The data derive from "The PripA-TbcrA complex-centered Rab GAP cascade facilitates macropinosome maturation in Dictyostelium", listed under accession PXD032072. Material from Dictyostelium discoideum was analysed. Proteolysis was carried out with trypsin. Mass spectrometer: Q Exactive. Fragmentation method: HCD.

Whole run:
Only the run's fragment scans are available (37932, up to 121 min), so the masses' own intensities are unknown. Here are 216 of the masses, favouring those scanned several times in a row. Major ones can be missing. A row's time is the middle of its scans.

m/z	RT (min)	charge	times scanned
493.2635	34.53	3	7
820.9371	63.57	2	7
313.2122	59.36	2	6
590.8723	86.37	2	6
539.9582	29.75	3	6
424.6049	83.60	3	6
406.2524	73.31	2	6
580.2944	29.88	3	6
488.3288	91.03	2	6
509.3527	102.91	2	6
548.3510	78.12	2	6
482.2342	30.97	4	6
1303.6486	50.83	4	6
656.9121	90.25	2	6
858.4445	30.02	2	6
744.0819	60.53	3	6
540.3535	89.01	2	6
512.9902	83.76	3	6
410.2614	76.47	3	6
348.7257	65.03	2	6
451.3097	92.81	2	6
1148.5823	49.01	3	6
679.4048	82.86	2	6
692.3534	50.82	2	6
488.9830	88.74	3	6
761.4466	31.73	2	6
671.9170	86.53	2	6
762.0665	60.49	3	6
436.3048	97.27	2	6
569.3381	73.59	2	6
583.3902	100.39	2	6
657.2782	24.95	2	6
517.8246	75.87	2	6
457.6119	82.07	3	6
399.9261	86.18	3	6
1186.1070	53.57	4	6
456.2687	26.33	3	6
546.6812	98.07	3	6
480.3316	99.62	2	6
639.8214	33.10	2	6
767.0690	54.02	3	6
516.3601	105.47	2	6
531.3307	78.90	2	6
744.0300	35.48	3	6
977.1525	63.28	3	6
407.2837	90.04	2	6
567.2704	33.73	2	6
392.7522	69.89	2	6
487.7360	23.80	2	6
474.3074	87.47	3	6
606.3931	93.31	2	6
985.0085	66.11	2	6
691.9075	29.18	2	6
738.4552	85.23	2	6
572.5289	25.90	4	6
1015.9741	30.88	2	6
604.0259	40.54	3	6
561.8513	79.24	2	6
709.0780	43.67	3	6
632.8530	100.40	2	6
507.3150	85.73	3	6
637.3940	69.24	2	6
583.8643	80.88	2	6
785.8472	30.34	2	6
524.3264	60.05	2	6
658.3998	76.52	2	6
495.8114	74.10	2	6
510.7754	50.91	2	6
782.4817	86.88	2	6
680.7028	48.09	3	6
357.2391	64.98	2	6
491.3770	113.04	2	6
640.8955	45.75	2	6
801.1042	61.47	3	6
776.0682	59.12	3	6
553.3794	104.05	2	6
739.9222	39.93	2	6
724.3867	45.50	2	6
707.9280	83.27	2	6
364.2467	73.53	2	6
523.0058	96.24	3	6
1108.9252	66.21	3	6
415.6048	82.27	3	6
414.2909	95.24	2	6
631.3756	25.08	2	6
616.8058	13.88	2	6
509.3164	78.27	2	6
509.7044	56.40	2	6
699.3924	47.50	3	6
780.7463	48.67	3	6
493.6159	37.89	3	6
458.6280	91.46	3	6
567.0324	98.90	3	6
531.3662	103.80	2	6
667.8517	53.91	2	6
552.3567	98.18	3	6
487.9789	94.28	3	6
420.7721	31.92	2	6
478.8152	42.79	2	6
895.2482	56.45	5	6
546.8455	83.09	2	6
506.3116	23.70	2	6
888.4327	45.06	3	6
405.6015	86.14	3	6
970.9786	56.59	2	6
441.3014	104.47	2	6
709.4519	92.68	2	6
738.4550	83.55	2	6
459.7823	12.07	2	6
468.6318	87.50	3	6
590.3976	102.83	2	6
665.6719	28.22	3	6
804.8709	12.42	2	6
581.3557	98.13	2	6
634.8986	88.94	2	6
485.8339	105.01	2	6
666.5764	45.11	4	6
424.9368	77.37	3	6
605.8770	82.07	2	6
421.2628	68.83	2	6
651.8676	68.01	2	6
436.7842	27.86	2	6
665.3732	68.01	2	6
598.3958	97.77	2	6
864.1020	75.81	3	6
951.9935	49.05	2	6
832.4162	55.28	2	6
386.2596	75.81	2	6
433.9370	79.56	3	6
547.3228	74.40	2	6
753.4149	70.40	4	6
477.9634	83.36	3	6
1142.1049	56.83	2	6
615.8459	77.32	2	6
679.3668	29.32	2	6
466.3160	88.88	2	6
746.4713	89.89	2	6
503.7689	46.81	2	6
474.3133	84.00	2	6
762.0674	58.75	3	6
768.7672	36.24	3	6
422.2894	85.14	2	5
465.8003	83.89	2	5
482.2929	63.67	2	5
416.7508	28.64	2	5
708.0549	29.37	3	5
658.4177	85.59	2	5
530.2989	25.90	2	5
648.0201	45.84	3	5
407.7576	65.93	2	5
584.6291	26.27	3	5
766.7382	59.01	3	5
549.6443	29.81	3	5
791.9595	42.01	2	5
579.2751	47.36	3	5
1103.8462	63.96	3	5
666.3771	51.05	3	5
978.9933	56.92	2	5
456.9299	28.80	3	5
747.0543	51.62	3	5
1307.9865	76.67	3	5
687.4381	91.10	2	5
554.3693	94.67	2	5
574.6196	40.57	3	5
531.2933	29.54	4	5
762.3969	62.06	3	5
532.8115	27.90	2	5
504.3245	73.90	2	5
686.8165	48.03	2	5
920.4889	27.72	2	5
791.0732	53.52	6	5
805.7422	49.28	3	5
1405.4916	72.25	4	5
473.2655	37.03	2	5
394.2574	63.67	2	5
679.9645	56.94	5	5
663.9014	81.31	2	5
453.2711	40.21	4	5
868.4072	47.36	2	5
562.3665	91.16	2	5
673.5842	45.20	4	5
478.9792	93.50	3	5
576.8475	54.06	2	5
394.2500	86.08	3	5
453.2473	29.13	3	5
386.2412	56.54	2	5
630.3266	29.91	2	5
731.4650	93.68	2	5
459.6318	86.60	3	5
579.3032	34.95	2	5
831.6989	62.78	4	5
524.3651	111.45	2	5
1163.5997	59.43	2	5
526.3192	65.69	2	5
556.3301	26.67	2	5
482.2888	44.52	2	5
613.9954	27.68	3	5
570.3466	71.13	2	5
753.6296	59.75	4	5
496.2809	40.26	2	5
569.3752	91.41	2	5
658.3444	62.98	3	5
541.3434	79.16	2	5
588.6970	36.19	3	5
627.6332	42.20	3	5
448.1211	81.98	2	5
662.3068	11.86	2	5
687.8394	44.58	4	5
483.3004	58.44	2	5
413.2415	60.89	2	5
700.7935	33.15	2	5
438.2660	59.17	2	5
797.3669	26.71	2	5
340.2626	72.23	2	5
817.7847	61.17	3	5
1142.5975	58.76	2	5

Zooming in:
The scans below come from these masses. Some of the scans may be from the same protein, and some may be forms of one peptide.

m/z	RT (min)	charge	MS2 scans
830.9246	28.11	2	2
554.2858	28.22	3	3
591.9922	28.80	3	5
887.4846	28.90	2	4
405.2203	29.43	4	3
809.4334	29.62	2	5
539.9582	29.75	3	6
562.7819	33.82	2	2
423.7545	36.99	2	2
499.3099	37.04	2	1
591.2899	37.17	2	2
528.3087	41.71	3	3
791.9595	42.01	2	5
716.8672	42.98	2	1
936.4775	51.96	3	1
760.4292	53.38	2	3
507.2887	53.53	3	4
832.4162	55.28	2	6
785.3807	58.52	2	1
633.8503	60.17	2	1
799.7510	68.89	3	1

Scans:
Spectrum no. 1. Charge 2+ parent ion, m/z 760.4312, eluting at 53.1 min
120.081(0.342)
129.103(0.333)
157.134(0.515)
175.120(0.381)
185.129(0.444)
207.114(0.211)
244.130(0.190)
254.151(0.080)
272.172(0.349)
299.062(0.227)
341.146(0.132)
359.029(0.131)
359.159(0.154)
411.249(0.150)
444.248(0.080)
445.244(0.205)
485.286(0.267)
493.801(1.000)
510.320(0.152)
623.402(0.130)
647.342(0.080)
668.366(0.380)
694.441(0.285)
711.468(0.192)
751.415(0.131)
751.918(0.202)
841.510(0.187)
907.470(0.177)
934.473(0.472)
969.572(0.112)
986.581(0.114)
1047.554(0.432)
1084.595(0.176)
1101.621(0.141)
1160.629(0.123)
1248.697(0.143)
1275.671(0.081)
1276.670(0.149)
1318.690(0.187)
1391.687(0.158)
Interpretation: ALSFDQFALVRPR
Confidence in the match: 99%
Close rivals: none close
Identified fragments: 120.081 (Imm-F); 157.134 (a2); 175.120 (y1); 185.129 (b2); 254.151 (b3-H2O); 272.172 (y2); 411.249 (y3-NH3); 485.286 (y8-NH3++); 493.801 (y8++); 510.320 (y4-NH3); 623.402 (y5-NH3); 668.366 (y11++); 694.441 (y6-NH3); 711.468 (y6); 751.415 (prec-H2O++); 751.918 (prec-NH3++); 841.510 (y7-NH3); 969.572 (y8-NH3); 1084.595 (y9-NH3); 1101.621 (y9); 1318.690 (y11-NH3)

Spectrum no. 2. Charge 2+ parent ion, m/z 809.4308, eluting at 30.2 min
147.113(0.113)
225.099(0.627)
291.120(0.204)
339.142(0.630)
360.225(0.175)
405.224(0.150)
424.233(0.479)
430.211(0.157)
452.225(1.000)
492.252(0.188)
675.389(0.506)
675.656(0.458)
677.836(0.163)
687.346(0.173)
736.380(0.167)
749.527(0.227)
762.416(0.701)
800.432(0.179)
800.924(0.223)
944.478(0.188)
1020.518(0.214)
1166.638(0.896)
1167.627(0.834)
Interpretation: HSNIPAHVSPAFNVK
Confidence in the match: 90%
Close rivals: none close
Identified fragments: 147.113 (y1); 225.099 (b2); 339.142 (b3); 360.225 (y3); 405.224 (internal PAHV); 424.233 (a4); 430.211 (internal PAFN); 452.225 (b4); 675.389 (y6); 677.836 (b13-H2O++); 736.380 (b14++); 762.416 (y7); 800.432 (prec-H2O++); 800.924 (prec-NH3++); 1166.638 (y11)

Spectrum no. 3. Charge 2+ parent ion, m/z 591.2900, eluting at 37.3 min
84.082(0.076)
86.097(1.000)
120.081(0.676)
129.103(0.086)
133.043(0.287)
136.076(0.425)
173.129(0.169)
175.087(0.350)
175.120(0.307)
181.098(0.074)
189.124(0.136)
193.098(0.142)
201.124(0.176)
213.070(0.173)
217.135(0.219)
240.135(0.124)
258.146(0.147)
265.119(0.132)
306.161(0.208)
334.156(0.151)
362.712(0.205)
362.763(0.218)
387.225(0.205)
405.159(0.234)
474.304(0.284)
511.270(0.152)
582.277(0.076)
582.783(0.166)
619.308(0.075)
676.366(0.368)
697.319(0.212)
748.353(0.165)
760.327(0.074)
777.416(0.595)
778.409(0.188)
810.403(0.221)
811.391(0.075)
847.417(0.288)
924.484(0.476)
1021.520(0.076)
Interpretation: C[Carbamidomethyl]PFTSDVSIR
Confidence in the match: 99%
Close rivals: none close
Identified fragments: 86.097 (Imm-L/I); 120.081 (Imm-F); 133.043 (a1); 173.129 (internal SI-CO); 175.120 (y1); 201.124 (internal SI); 405.159 (b3); 474.304 (y4); 511.270 (y9++); 582.277 (prec-H2O++); 676.366 (y6); 777.416 (y7); 924.484 (y8); 1021.520 (y9)

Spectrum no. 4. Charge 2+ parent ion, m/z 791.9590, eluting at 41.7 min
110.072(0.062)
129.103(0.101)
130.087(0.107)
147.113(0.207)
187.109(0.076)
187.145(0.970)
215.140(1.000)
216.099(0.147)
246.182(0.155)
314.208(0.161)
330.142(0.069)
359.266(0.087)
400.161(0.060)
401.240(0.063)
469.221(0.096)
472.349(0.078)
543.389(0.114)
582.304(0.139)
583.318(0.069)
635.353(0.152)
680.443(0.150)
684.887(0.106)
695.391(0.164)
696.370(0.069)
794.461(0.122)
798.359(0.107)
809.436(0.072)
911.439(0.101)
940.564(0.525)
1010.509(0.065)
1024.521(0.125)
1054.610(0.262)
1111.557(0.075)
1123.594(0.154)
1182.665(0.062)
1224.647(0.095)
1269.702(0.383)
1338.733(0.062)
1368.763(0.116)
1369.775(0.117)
Interpretation: TLVSQNPYHALLVK
Confidence in the match: 99%
Close rivals: none close
Identified fragments: 110.072 (Imm-H); 129.103 (y1-H2O); 130.087 (y1-NH3); 147.113 (y1); 187.109 (internal VS); 187.145 (a2); 215.140 (b2); 216.099 (internal SQ); 246.182 (y2); 314.208 (b3); 330.142 (internal SQN); 359.266 (y3); 401.240 (b4); 469.221 (internal PYHA); 472.349 (y4); 543.389 (y5); 582.304 (internal PYHAL); 583.318 (y10-NH3++); 635.353 (y11++); 680.443 (y6); 684.887 (y12++); 695.391 (internal PYHALL); 940.564 (y8); 1054.610 (y9); 1111.557 (b10); 1182.665 (y10); 1224.647 (b11); 1269.702 (y11); 1368.763 (y12); 1369.775 (y12 isotope)

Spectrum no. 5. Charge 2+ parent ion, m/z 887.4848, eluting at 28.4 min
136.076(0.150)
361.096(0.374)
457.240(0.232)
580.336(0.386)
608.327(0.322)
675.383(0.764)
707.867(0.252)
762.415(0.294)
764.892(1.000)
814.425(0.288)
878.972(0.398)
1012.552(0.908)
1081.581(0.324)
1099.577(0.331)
Compared with scan 2, this peptide measures about 156.11 Da heavier. Recurring here: scan 2's y6 and y7. Moved by the same mass, divided by the ion's charge: scan 2's b4 to 608.327 (b5 here), b14++ to 814.425 (b15++ here).
Interpretation: RHSNIPAHVSPAFNVK
Confidence in the match: 90%
Close rivals: none close
Identified fragments: 457.240 (b8++); 580.336 (a5); 608.327 (b5); 675.383 (y6); 707.867 (b13++); 762.415 (y7); 764.892 (b14++); 814.425 (b15++); 878.972 (prec-NH3++); 1012.552 (b9); 1099.577 (b10)

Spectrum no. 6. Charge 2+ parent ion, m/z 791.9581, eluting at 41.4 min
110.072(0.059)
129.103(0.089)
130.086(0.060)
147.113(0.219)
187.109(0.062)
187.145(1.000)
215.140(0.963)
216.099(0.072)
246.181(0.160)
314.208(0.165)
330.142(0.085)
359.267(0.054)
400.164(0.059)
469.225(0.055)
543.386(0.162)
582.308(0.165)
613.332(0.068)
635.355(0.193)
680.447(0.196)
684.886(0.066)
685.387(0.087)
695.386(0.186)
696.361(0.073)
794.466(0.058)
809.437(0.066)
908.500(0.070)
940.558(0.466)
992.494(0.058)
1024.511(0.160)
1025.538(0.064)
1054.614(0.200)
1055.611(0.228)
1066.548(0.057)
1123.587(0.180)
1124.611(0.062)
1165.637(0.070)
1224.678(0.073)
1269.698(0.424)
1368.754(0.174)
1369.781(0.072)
The same precursor as scan 4 and at about the same time. Recurring here: scan 4's y5, y6, y8, y9, y11, y11++, y12 and y12++.
Interpretation: TLVSQNPYHALLVK
Confidence in the match: 99%
Close rivals: none close
Identified fragments: 110.072 (Imm-H); 129.103 (y1-H2O); 130.086 (y1-NH3); 147.113 (y1); 187.109 (internal VS); 187.145 (a2); 215.140 (b2); 216.099 (internal SQ); 246.181 (y2); 314.208 (b3); 330.142 (internal SQN); 359.267 (y3); 543.386 (y5); 582.308 (internal PYHAL); 635.355 (y11++); 680.447 (y6); 684.886 (y12++); 685.387 (y12++ isotope); 695.386 (internal PYHALL); 940.558 (y8); 1054.614 (y9); 1055.611 (y9 isotope); 1165.637 (y10-NH3); 1269.698 (y11); 1368.754 (y12)

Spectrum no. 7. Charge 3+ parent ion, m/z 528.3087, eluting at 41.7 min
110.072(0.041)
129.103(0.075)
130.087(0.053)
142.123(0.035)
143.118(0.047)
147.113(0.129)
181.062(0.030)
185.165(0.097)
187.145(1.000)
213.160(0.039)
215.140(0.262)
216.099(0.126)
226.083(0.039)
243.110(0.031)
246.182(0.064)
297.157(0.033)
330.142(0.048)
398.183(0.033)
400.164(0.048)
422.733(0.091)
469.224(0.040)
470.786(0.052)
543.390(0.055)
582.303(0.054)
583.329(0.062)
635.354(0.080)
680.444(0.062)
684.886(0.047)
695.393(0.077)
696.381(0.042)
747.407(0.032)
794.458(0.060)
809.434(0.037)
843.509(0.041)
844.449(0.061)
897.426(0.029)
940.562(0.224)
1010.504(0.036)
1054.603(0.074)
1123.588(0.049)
Same neutral mass as scan 4, at another charge and at about the same time. The peaks in common include scan 4's y1, y2, y5, y6, y8, y9, y11++ and y12++.
Interpretation: TLVSQNPYHALLVK
Confidence in the match: 99%
Close rivals: none close
Identified fragments: 110.072 (Imm-H); 129.103 (y1-H2O); 130.087 (y1-NH3); 147.113 (y1); 185.165 (internal LV-CO); 187.145 (a2); 213.160 (internal LV); 215.140 (b2); 216.099 (internal SQ); 243.110 (internal QN); 246.182 (y2); 330.142 (internal SQN); 398.183 (internal PYH); 469.224 (internal PYHA); 470.786 (y8++); 543.390 (y5); 582.303 (internal PYHAL); 583.329 (y10-NH3++); 635.354 (y11++); 680.444 (y6); 684.886 (y12++); 695.393 (internal PYHALL); 843.509 (y7); 940.562 (y8); 1054.603 (y9)

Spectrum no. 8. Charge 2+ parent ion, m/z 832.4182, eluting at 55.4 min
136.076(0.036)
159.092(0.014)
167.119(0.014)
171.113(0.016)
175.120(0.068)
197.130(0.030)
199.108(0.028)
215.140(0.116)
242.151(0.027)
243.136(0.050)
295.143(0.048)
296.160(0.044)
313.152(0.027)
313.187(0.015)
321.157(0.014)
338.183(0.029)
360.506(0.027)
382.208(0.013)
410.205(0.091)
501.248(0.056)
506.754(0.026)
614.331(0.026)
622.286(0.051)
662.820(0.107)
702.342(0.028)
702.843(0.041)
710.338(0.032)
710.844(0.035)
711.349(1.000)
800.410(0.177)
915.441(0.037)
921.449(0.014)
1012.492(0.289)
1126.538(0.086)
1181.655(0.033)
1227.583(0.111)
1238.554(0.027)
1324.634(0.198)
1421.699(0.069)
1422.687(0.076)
Interpretation: ELPPTNPDWIYYR
Confidence in the match: 99%
Close rivals: none close
Identified fragments: 136.076 (Imm-Y); 159.092 (Imm-W); 171.113 (internal PT-CO); 175.120 (y1); 199.108 (internal PT); 215.140 (a2); 243.136 (b2); 295.143 (internal PTN-H2O); 296.160 (internal PPT); 313.152 (internal PTN); 321.157 (y2-NH3); 338.183 (y2); 410.205 (internal PPTN); 501.248 (y3); 506.754 (y7++); 614.331 (y4); 622.286 (internal PPTNPD); 662.820 (y10++); 702.342 (y11-H2O++); 702.843 (y11-NH3++); 711.349 (y11++); 800.410 (y5); 915.441 (y6); 1012.492 (y7); 1126.538 (y8); 1227.583 (y9); 1324.634 (y10); 1421.699 (y11)

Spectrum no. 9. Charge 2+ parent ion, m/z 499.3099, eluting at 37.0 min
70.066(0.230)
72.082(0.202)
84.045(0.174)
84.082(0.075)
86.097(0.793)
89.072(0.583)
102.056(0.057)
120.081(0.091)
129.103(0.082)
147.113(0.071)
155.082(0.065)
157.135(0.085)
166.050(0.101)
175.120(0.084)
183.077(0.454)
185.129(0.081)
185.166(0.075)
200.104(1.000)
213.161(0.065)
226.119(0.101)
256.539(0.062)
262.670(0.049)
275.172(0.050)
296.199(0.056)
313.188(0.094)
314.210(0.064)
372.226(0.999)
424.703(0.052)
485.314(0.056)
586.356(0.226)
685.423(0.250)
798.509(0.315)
Interpretation: AQLVTLPGAK
Confidence in the match: 99%
Close rivals: none close
Identified fragments: 70.066 (Imm-P); 72.082 (Imm-V); 84.045 (Imm-Q-NH3); 84.082 (Imm-K-NH3); 86.097 (Imm-L/I); 129.103 (y1-H2O); 147.113 (y1); 155.082 (internal PG); 183.077 (b2-NH3); 185.166 (internal LV-CO); 200.104 (b2); 213.161 (internal LV); 226.119 (internal PGA); 275.172 (y3); 296.199 (internal LVT-H2O); 313.188 (b3); 314.210 (internal LVT); 372.226 (y4); 485.314 (y5); 586.356 (y6); 685.423 (y7); 798.509 (y8)

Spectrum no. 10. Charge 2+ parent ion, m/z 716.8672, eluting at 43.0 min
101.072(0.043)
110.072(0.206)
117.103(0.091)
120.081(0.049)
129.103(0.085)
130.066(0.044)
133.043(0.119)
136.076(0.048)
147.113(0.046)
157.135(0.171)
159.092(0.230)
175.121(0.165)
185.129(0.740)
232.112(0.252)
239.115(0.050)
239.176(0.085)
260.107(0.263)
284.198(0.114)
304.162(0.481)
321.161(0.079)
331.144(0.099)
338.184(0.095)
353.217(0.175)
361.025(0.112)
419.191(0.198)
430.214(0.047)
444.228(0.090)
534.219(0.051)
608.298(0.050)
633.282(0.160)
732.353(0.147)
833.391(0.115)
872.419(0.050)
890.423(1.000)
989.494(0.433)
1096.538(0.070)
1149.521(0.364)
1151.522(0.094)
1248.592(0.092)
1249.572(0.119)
Interpretation: IAVC[Carbamidomethyl]VGTVVDDER
Confidence in the match: 99%
Close rivals: none close
Identified fragments: 133.043 (Imm-C(cam)); 157.135 (a2); 175.121 (y1); 185.129 (b2); 232.112 (internal VC[Carbamidomethyl]-CO); 260.107 (internal VC[Carbamidomethyl]); 284.198 (b3); 304.162 (y2); 331.144 (internal AVC[Carbamidomethyl]); 419.191 (y3); 430.214 (internal AVC[Carbamidomethyl]V); 444.228 (b4); 534.219 (y4); 633.282 (y5); 732.353 (y6); 872.419 (y8-H2O); 890.423 (y8); 989.494 (y9); 1149.521 (y10); 1248.592 (y11)

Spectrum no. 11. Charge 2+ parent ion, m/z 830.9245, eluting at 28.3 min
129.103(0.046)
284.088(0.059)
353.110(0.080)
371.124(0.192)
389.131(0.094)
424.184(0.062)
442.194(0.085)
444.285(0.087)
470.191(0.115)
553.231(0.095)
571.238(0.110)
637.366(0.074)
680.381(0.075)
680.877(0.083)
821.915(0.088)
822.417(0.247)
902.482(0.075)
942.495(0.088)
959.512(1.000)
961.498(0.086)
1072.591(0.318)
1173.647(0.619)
Interpretation: EGDSVTIGQC[Carbamidomethyl]R[Methyl]PLSK
Confidence in the match: 85%
Close rivals: none close
Identified fragments: 129.103 (y1-H2O); 284.088 (b3-H2O); 371.124 (b4-H2O); 389.131 (b4); 444.285 (y4); 470.191 (b5-H2O); 571.238 (b6-H2O); 680.381 (y12++); 680.877 (y12++ isotope); 821.915 (prec-H2O++); 822.417 (prec-NH3++); 902.482 (y7); 942.495 (y8-NH3); 959.512 (y8); 1072.591 (y9); 1173.647 (y10)

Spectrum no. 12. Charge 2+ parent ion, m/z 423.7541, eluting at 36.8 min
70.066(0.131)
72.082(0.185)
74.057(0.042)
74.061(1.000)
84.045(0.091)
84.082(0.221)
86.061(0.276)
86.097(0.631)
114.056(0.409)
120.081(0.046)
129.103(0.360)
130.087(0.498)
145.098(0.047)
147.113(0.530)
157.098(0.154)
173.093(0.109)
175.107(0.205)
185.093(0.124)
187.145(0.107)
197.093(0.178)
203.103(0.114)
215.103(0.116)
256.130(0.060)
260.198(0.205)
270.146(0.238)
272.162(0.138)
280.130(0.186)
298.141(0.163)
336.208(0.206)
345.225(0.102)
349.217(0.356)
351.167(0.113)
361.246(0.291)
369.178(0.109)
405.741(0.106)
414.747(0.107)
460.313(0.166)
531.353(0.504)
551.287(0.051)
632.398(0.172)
Interpretation: [Acetyl]-ATTAVTLK
Confidence in the match: 99%
Close rivals: none close
Identified fragments: 72.082 (Imm-V); 74.061 (Imm-T); 84.082 (Imm-K-NH3); 86.061 (a1); 86.097 (Imm-L/I); 114.056 (b1); 129.103 (y1-H2O); 130.087 (y1-NH3); 145.098 (internal TA-CO); 147.113 (y1); 173.093 (internal TA); 175.107 (internal TT-CO); 185.093 (internal TT-H2O); 197.093 (b2-H2O); 203.103 (internal TT); 215.103 (b2); 260.198 (y2); 272.162 (internal TAV); 298.141 (b3-H2O); 361.246 (y3); 369.178 (b4-H2O); 414.747 (prec-H2O++); 460.313 (y4); 531.353 (y5); 632.398 (y6)

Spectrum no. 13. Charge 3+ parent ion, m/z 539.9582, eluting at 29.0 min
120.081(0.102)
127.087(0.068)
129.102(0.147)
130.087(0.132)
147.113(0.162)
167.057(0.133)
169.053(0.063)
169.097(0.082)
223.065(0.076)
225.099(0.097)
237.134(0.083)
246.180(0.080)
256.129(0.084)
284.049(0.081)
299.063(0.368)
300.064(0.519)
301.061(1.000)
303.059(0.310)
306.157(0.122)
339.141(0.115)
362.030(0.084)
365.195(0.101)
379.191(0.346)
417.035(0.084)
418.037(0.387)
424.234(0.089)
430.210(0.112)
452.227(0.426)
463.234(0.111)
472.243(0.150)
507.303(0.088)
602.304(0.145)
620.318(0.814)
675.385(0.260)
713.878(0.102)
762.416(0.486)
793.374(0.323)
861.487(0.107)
The same neutral mass as scan 2, at another charge. Recurring here: scan 2's b2, b3, b4, y1, y6 and y7.
Interpretation: HSNIPAHVSPAFNVK
Confidence in the match: 99%
Close rivals: none close
Identified fragments: 120.081 (Imm-F); 129.102 (y1-H2O); 130.087 (y1-NH3); 147.113 (y1); 169.097 (internal PA); 225.099 (b2); 237.134 (internal HV); 246.180 (y2); 256.129 (internal SPA); 306.157 (internal PAH); 339.141 (b3); 379.191 (b7++); 424.234 (a4); 430.210 (internal PAFN); 452.227 (b4); 463.234 (b9-H2O++); 472.243 (b9++); 602.304 (b6-H2O); 620.318 (b6); 675.385 (y6); 762.416 (y7); 861.487 (y8)

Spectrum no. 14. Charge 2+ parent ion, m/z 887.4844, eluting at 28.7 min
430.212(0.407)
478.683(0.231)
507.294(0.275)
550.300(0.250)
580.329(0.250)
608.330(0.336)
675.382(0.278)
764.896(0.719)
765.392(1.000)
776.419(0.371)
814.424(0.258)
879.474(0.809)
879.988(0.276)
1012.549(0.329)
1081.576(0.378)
The same precursor as scan 5 and at about the same time. Recurring here: that scan's b5, b9, b14++, b15++ and y6.
Interpretation: RHSNIPAHVSPAFNVK
Confidence in the match: 90%
Close rivals: none close
Identified fragments: 430.212 (internal PAFN); 507.294 (y4); 550.300 (b10++); 608.330 (b5); 675.382 (y6); 764.896 (b14++); 765.392 (b14++ isotope); 776.419 (b7); 814.424 (b15++); 1012.549 (b9); 1081.576 (b10-H2O)

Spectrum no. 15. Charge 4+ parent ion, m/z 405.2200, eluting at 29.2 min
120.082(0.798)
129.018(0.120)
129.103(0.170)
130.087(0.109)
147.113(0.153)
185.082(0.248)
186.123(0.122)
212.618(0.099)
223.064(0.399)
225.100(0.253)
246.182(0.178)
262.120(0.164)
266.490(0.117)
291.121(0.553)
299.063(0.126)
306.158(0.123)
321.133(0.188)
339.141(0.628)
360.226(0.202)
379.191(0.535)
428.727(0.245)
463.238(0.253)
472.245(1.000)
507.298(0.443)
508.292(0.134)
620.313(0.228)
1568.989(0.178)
Same neutral mass as scan 13, in a different charge state and at about the same time. Recurring here: scan 13's b2, b3, b6, b7++, b9++, y1 and y2.
Interpretation: HSNIPAHVSPAFNVK
Confidence in the match: 99%
Close rivals: none close
Identified fragments: 120.082 (Imm-F); 129.103 (y1-H2O); 130.087 (y1-NH3); 147.113 (y1); 225.100 (b2); 246.182 (y2); 262.120 (internal FN); 306.158 (internal PAH); 321.133 (b3-H2O); 339.141 (b3); 360.226 (y3); 379.191 (b7++); 428.727 (b8++); 463.238 (b9-H2O++); 472.245 (b9++); 507.298 (y4); 620.313 (b6)

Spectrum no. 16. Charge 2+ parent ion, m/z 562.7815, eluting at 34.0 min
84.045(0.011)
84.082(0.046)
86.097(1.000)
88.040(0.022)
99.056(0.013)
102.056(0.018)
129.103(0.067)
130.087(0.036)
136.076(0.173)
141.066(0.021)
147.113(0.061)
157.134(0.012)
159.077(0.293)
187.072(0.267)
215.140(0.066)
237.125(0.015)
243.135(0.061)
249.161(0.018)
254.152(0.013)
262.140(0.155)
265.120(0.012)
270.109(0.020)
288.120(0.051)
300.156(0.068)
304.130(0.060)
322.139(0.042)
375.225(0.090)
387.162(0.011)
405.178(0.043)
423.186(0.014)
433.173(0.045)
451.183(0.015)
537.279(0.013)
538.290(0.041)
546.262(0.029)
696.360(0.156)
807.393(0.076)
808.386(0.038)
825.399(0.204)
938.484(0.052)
Interpretation: DAIEGTYIDK
Confidence in the match: 99%
Close rivals: none close
Identified fragments: 84.045 (Imm-E-H2O); 84.082 (Imm-K-NH3); 86.097 (Imm-L/I); 88.040 (a1); 102.056 (Imm-E); 129.103 (y1-H2O); 130.087 (y1-NH3); 136.076 (Imm-Y); 147.113 (y1); 159.077 (a2); 187.072 (b2); 215.140 (internal IE-CO); 237.125 (internal TY-CO); 243.135 (internal IE); 262.140 (y2); 265.120 (internal TY); 270.109 (internal EGT-H2O); 288.120 (internal EGT); 300.156 (b3); 304.130 (internal GTY-H2O); 322.139 (internal GTY); 375.225 (y3); 451.183 (internal EGTY); 538.290 (y4); 696.360 (y6); 807.393 (y7-H2O); 825.399 (y7); 938.484 (y8)

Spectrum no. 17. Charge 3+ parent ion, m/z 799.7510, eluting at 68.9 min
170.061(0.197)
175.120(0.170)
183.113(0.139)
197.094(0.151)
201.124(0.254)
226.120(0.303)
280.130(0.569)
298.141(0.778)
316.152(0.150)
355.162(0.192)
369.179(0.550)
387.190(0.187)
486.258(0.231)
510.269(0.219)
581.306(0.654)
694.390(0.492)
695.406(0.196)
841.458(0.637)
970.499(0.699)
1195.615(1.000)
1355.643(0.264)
Interpretation: [Acetyl]-ATTAVTLKDVC[Carbamidomethyl]PQEFIATYAR
Confidence in the match: 99%
Close rivals: none close
Identified fragments: 175.120 (y1); 183.113 (internal VT-H2O); 197.094 (b2-H2O); 201.124 (internal VT); 226.120 (internal PQ); 298.141 (b3-H2O); 316.152 (b3); 355.162 (internal PQE); 369.179 (b4-H2O); 387.190 (b4); 486.258 (b5); 510.269 (y4); 581.306 (y5); 694.390 (y6); 841.458 (y7); 970.499 (y8); 1195.615 (y10); 1355.643 (y11)

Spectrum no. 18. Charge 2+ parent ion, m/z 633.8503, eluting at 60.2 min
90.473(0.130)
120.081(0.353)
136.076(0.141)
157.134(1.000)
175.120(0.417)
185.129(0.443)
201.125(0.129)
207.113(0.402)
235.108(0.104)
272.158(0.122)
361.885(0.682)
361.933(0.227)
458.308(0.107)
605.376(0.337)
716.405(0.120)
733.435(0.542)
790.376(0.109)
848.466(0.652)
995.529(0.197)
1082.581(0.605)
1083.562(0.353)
Against scan 1, the neutral mass is about 253.16 Da lighter. The peaks in common include that scan's b2 and y1. Moved by the same mass: scan 1's y6 to 458.308 (y4 here), y9 to 848.466 (y7 here).
Interpretation: ALSFDQFALVR
Confidence in the match: 99%
Close rivals: none close
Identified fragments: 120.081 (Imm-F); 157.134 (a2); 175.120 (y1); 185.129 (b2); 201.125 (internal LS); 207.113 (internal SF-CO); 235.108 (internal SF); 272.158 (b3); 458.308 (y4); 605.376 (y5); 716.405 (y6-NH3); 733.435 (y6); 848.466 (y7); 995.529 (y8); 1082.581 (y9)

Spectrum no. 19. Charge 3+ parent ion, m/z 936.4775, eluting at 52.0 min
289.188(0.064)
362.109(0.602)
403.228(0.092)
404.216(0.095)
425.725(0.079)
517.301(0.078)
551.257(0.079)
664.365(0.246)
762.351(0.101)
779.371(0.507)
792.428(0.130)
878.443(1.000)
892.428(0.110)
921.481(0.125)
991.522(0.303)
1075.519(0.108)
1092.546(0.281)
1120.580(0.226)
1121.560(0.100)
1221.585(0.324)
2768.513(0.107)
Interpretation: no reliable match

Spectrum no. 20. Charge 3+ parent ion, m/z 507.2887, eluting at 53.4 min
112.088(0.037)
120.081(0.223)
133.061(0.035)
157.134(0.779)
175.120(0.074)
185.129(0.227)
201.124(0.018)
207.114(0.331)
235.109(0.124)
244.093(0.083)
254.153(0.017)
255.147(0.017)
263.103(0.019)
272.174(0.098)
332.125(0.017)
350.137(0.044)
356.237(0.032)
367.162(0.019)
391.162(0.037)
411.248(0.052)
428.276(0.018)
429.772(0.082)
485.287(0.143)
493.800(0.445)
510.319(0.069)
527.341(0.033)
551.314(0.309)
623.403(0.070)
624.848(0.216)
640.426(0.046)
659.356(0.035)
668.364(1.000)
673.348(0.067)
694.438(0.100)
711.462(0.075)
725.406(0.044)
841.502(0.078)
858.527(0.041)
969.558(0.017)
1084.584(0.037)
Same neutral mass as scan 1, in a different charge state and at about the same time. The peaks in common include scan 1's b2, y1, y2, y6, y8++ and y11++.
Interpretation: ALSFDQFALVRPR
Confidence in the match: 99%
Close rivals: none close
Identified fragments: 112.088 (Imm-R-NH3); 120.081 (Imm-F); 157.134 (a2); 175.120 (y1); 185.129 (b2); 201.124 (internal LS); 207.114 (internal SF-CO); 235.109 (internal SF); 244.093 (internal DQ); 254.153 (b3-H2O); 255.147 (y2-NH3); 263.103 (internal FD); 272.174 (y2); 332.125 (internal SFD-H2O); 350.137 (internal SFD); 356.237 (y6++); 391.162 (internal FDQ); 411.248 (y3-NH3); 428.276 (y3); 429.772 (y7++); 485.287 (y8-NH3++); 493.800 (y8++); 510.319 (y4-NH3); 527.341 (y4); 551.314 (y9++); 623.403 (y5-NH3); 624.848 (b11++); 640.426 (y5); 659.356 (y11-H2O++); 668.364 (y11++); 694.438 (y6-NH3); 711.462 (y6); 841.502 (y7-NH3); 858.527 (y7); 969.558 (y8-NH3); 1084.584 (y9-NH3)

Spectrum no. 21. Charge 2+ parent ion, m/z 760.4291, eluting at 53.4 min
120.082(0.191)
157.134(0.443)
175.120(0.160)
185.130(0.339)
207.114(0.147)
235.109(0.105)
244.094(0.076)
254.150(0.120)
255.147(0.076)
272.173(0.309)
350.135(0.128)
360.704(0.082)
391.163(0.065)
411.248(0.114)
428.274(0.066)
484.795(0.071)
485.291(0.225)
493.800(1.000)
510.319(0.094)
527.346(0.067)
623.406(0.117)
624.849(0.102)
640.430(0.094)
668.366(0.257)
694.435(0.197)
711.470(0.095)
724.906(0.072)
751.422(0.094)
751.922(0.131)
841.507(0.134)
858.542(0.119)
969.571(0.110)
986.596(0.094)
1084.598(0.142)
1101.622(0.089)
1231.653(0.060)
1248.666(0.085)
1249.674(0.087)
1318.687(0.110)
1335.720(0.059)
Same neutral mass as scan 20, in a different charge state and at about the same time. Recurring here: scan 20's y2, y3, y4, y5, y6, y7, y8++ and y11++.
Interpretation: ALSFDQFALVRPR
Confidence in the match: 99%
Close rivals: none close
Identified fragments: 120.082 (Imm-F); 157.134 (a2); 175.120 (y1); 185.130 (b2); 207.114 (internal SF-CO); 235.109 (internal SF); 244.094 (internal DQ); 254.150 (b3-H2O); 255.147 (y2-NH3); 272.173 (y2); 350.135 (internal SFD); 391.163 (internal FDQ); 411.248 (y3-NH3); 428.274 (y3); 485.291 (y8-NH3++); 493.800 (y8++); 510.319 (y4-NH3); 527.346 (y4); 623.406 (y5-NH3); 624.849 (b11++); 640.430 (y5); 668.366 (y11++); 694.435 (y6-NH3); 711.470 (y6); 724.906 (y12++); 751.422 (prec-H2O++); 751.922 (prec-NH3++); 841.507 (y7-NH3); 858.542 (y7); 969.571 (y8-NH3); 986.596 (y8); 1084.598 (y9-NH3); 1101.622 (y9); 1231.653 (b11-NH3); 1248.666 (b11); 1249.674 (b11 isotope); 1318.687 (y11-NH3); 1335.720 (y11)

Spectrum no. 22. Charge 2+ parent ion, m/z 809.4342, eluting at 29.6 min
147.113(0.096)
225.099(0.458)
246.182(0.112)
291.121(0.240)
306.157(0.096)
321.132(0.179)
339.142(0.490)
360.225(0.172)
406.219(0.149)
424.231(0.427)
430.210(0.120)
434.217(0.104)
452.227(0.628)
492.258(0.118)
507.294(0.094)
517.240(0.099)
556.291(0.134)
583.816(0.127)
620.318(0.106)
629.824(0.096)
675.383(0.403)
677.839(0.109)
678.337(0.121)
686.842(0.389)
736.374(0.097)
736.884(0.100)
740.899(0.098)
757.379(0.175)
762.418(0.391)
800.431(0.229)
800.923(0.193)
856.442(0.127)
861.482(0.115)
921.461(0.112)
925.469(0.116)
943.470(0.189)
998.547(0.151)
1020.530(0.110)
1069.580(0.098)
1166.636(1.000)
The same neutral mass as scan 13, at another charge. The peaks in common include scan 13's b3, b4, b6, y1, y2, y6, y7 and y8.
Interpretation: HSNIPAHVSPAFNVK
Confidence in the match: 99%
Close rivals: none close
Identified fragments: 147.113 (y1); 225.099 (b2); 246.182 (y2); 306.157 (internal PAH); 321.132 (b3-H2O); 339.142 (b3); 360.225 (y3); 424.231 (a4); 430.210 (internal PAFN); 434.217 (b4-H2O); 452.227 (b4); 492.258 (internal PAHVS); 507.294 (y4); 556.291 (b11++); 583.816 (y11++); 620.318 (b6); 629.824 (b12++); 675.383 (y6); 677.839 (b13-H2O++); 678.337 (b13-NH3++); 686.842 (b13++); 736.374 (b14++); 740.899 (y14++); 757.379 (b7); 762.418 (y7); 800.431 (prec-H2O++); 800.923 (prec-NH3++); 856.442 (b8); 861.482 (y8); 925.469 (b9-H2O); 943.470 (b9); 998.547 (y9); 1069.580 (y10); 1166.636 (y11)

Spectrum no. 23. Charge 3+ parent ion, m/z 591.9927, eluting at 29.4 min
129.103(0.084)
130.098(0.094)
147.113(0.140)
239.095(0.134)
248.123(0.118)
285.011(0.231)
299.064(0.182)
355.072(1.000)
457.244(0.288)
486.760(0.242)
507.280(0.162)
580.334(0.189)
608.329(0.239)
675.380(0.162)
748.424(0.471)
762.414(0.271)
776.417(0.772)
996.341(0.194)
Same neutral mass as scan 5, at another charge. The peaks in common include scan 5's b5, b8++, y6 and y7.
Interpretation: RHSNIPAHVSPAFNVK
Confidence in the match: 90%
Close rivals: none close
Identified fragments: 129.103 (y1-H2O); 147.113 (y1); 248.123 (b4++); 457.244 (b8++); 580.334 (a5); 608.329 (b5); 675.380 (y6); 748.424 (a7); 762.414 (y7); 776.417 (b7)

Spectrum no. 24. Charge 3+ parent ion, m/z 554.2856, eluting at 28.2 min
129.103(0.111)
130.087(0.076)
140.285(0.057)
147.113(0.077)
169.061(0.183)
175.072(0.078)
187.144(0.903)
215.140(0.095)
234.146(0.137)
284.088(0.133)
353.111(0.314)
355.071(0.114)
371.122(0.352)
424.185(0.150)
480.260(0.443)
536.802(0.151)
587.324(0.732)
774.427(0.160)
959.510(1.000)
Interpretation: EGDSVTIGQC[Carbamidomethyl]R[Methyl]PLSK
Confidence in the match: 40%
Close rivals: none close
Identified fragments: 129.103 (y1-H2O); 130.087 (y1-NH3); 147.113 (y1); 169.061 (b2-H2O); 187.144 (internal TI-CO); 215.140 (internal TI); 234.146 (y2); 284.088 (b3-H2O); 371.122 (b4-H2O); 480.260 (y8++); 536.802 (y9++); 587.324 (y10++); 774.427 (y6); 959.510 (y8)

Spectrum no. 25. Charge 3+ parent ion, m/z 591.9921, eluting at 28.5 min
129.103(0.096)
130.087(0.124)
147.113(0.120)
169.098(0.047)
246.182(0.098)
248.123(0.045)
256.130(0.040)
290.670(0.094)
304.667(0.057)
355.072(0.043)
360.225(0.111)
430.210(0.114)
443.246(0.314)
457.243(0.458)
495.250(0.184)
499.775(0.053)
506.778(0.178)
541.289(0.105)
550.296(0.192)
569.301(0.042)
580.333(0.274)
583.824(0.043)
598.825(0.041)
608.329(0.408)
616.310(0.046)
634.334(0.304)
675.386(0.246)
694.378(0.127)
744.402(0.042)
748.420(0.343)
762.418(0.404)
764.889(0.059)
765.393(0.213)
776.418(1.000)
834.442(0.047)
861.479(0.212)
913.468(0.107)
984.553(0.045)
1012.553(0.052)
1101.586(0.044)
The same neutral mass as scan 14, in a different charge state and at about the same time. Shared peaks include scan 14's b5, b7, b9, b10++, b14++ and y6.
Interpretation: RHSNIPAHVSPAFNVK
Confidence in the match: 99%
Close rivals: none close
Identified fragments: 129.103 (y1-H2O); 130.087 (y1-NH3); 147.113 (y1); 169.098 (internal PA); 246.182 (y2); 248.123 (b4++); 256.130 (internal SPA); 304.667 (b5++); 360.225 (y3); 430.210 (internal PAFN); 457.243 (b8++); 495.250 (b4); 499.775 (y9++); 506.778 (b9++); 541.289 (b10-H2O++); 550.296 (b10++); 580.333 (a5); 583.824 (y11++); 598.825 (b11++); 608.329 (b5); 634.334 (b12++); 675.386 (y6); 744.402 (y7-H2O); 748.420 (a7); 762.418 (y7); 764.889 (b14++); 776.418 (b7); 861.479 (y8); 913.468 (b8); 984.553 (a9); 1012.553 (b9)

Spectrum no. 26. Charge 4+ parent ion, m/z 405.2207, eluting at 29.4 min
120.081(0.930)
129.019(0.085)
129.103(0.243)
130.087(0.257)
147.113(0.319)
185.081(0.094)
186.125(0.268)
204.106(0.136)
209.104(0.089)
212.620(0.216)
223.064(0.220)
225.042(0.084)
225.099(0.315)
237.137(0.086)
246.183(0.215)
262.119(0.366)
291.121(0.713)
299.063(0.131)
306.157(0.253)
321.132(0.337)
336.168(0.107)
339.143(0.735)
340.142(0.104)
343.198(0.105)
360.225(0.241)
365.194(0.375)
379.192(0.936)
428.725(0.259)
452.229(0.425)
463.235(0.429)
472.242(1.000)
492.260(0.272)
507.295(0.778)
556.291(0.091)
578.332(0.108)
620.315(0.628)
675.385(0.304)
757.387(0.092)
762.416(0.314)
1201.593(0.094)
The same neutral mass as scan 22, at another charge and at about the same time. Shared peaks include scan 22's b6, b11++, y1, y2, y3, y4, y6 and y7.
Interpretation: HSNIPAHVSPAFNVK
Confidence in the match: 99%
Close rivals: none close
Identified fragments: 120.081 (Imm-F); 129.103 (y1-H2O); 130.087 (y1-NH3); 147.113 (y1); 209.104 (internal AH); 225.099 (b2); 237.137 (internal HV); 246.183 (y2); 262.119 (internal FN); 306.157 (internal PAH); 321.132 (b3-H2O); 339.143 (b3); 343.198 (y3-NH3); 360.225 (y3); 379.192 (b7++); 428.725 (b8++); 452.229 (b4); 463.235 (b9-H2O++); 472.242 (b9++); 492.260 (internal PAHVS); 507.295 (y4); 556.291 (b11++); 578.332 (y5); 620.315 (b6); 675.385 (y6); 762.416 (y7)

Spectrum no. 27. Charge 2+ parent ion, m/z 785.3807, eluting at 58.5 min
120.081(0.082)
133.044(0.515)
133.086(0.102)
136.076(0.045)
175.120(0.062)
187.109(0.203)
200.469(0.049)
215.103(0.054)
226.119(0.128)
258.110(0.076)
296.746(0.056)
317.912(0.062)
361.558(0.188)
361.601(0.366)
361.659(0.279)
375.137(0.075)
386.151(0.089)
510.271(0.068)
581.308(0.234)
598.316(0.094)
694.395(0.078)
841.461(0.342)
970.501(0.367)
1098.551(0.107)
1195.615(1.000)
Relative to scan 17, this peptide measures about 827.48 Da lighter. Shared peaks include that scan's y1, y4, y5, y6, y7, y8 and y10.
Interpretation: DVC[Carbamidomethyl]PQEFIATYAR
Confidence in the match: 99%
Close rivals: none close
Identified fragments: 120.081 (Imm-F); 133.044 (Imm-C(cam)); 136.076 (Imm-Y); 175.120 (y1); 187.109 (a2); 215.103 (b2); 226.119 (internal PQ); 258.110 (internal QE); 375.137 (b3); 386.151 (internal C[Carbamidomethyl]PQ); 510.271 (y4); 581.308 (y5); 598.316 (y10++); 694.395 (y6); 841.461 (y7); 970.501 (y8); 1098.551 (y9); 1195.615 (y10)

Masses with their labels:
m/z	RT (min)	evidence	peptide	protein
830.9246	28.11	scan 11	EGDSVTIGQC[Carbamidomethyl]R[Methyl]PLSK	rps11
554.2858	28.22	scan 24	EGDSVTIGQC[Carbamidomethyl]R[Methyl]PLSK (only a guess)	rps11, if the peptide is right
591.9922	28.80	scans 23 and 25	RHSNIPAHVSPAFNVK	rps11
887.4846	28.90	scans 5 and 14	RHSNIPAHVSPAFNVK	rps11
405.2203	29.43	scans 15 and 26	HSNIPAHVSPAFNVK	rps11
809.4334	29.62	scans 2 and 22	HSNIPAHVSPAFNVK	rps11
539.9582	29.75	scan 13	HSNIPAHVSPAFNVK	rps11
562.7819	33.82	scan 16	DAIEGTYIDK	rps11
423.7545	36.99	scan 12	[Acetyl]-ATTAVTLK	rps19
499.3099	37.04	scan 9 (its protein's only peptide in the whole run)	AQLVTLPGAK	atp5f1d (rests on one peptide)
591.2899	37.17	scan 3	C[Carbamidomethyl]PFTSDVSIR	rps11
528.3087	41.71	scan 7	TLVSQNPYHALLVK	rpl18
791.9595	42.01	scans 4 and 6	TLVSQNPYHALLVK	rpl18
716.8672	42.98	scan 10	IAVC[Carbamidomethyl]VGTVVDDER	rpl18
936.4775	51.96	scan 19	not assigned	-
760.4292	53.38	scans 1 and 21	ALSFDQFALVRPR	rpl18
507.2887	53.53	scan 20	ALSFDQFALVRPR	rpl18
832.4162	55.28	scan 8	ELPPTNPDWIYYR	rps19
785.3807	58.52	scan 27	DVC[Carbamidomethyl]PQEFIATYAR	rps19
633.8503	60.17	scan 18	ALSFDQFALVR	rpl18
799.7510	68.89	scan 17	[Acetyl]-ATTAVTLKDVC[Carbamidomethyl]PQEFIATYAR	rps19

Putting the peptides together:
- Scans 1, 4, 6, 7, 10, 18, 20 and 21: 4 peptides of Large ribosomal subunit protein eL18 (rpl18, Q54VZ4). These scans cover residues 17-30, 78-90 and 119-131 of its 181 residues.
- Scans 2, 3, 5, 11, 13, 14, 15, 16, 22, 23, 25 and 26: 5 peptides of Small ribosomal subunit protein uS17 (rps11, Q54S90). These scans cover residues 47-56, 58-67 and 103-133 of its 155 residues. Scan 24 may belong here too.
- Scans 8, 12, 17 and 27: 4 peptides of Small ribosomal subunit protein eS19 (rps19, Q54X51). These scans cover residues 2-22 and 46-58 of its 148 residues.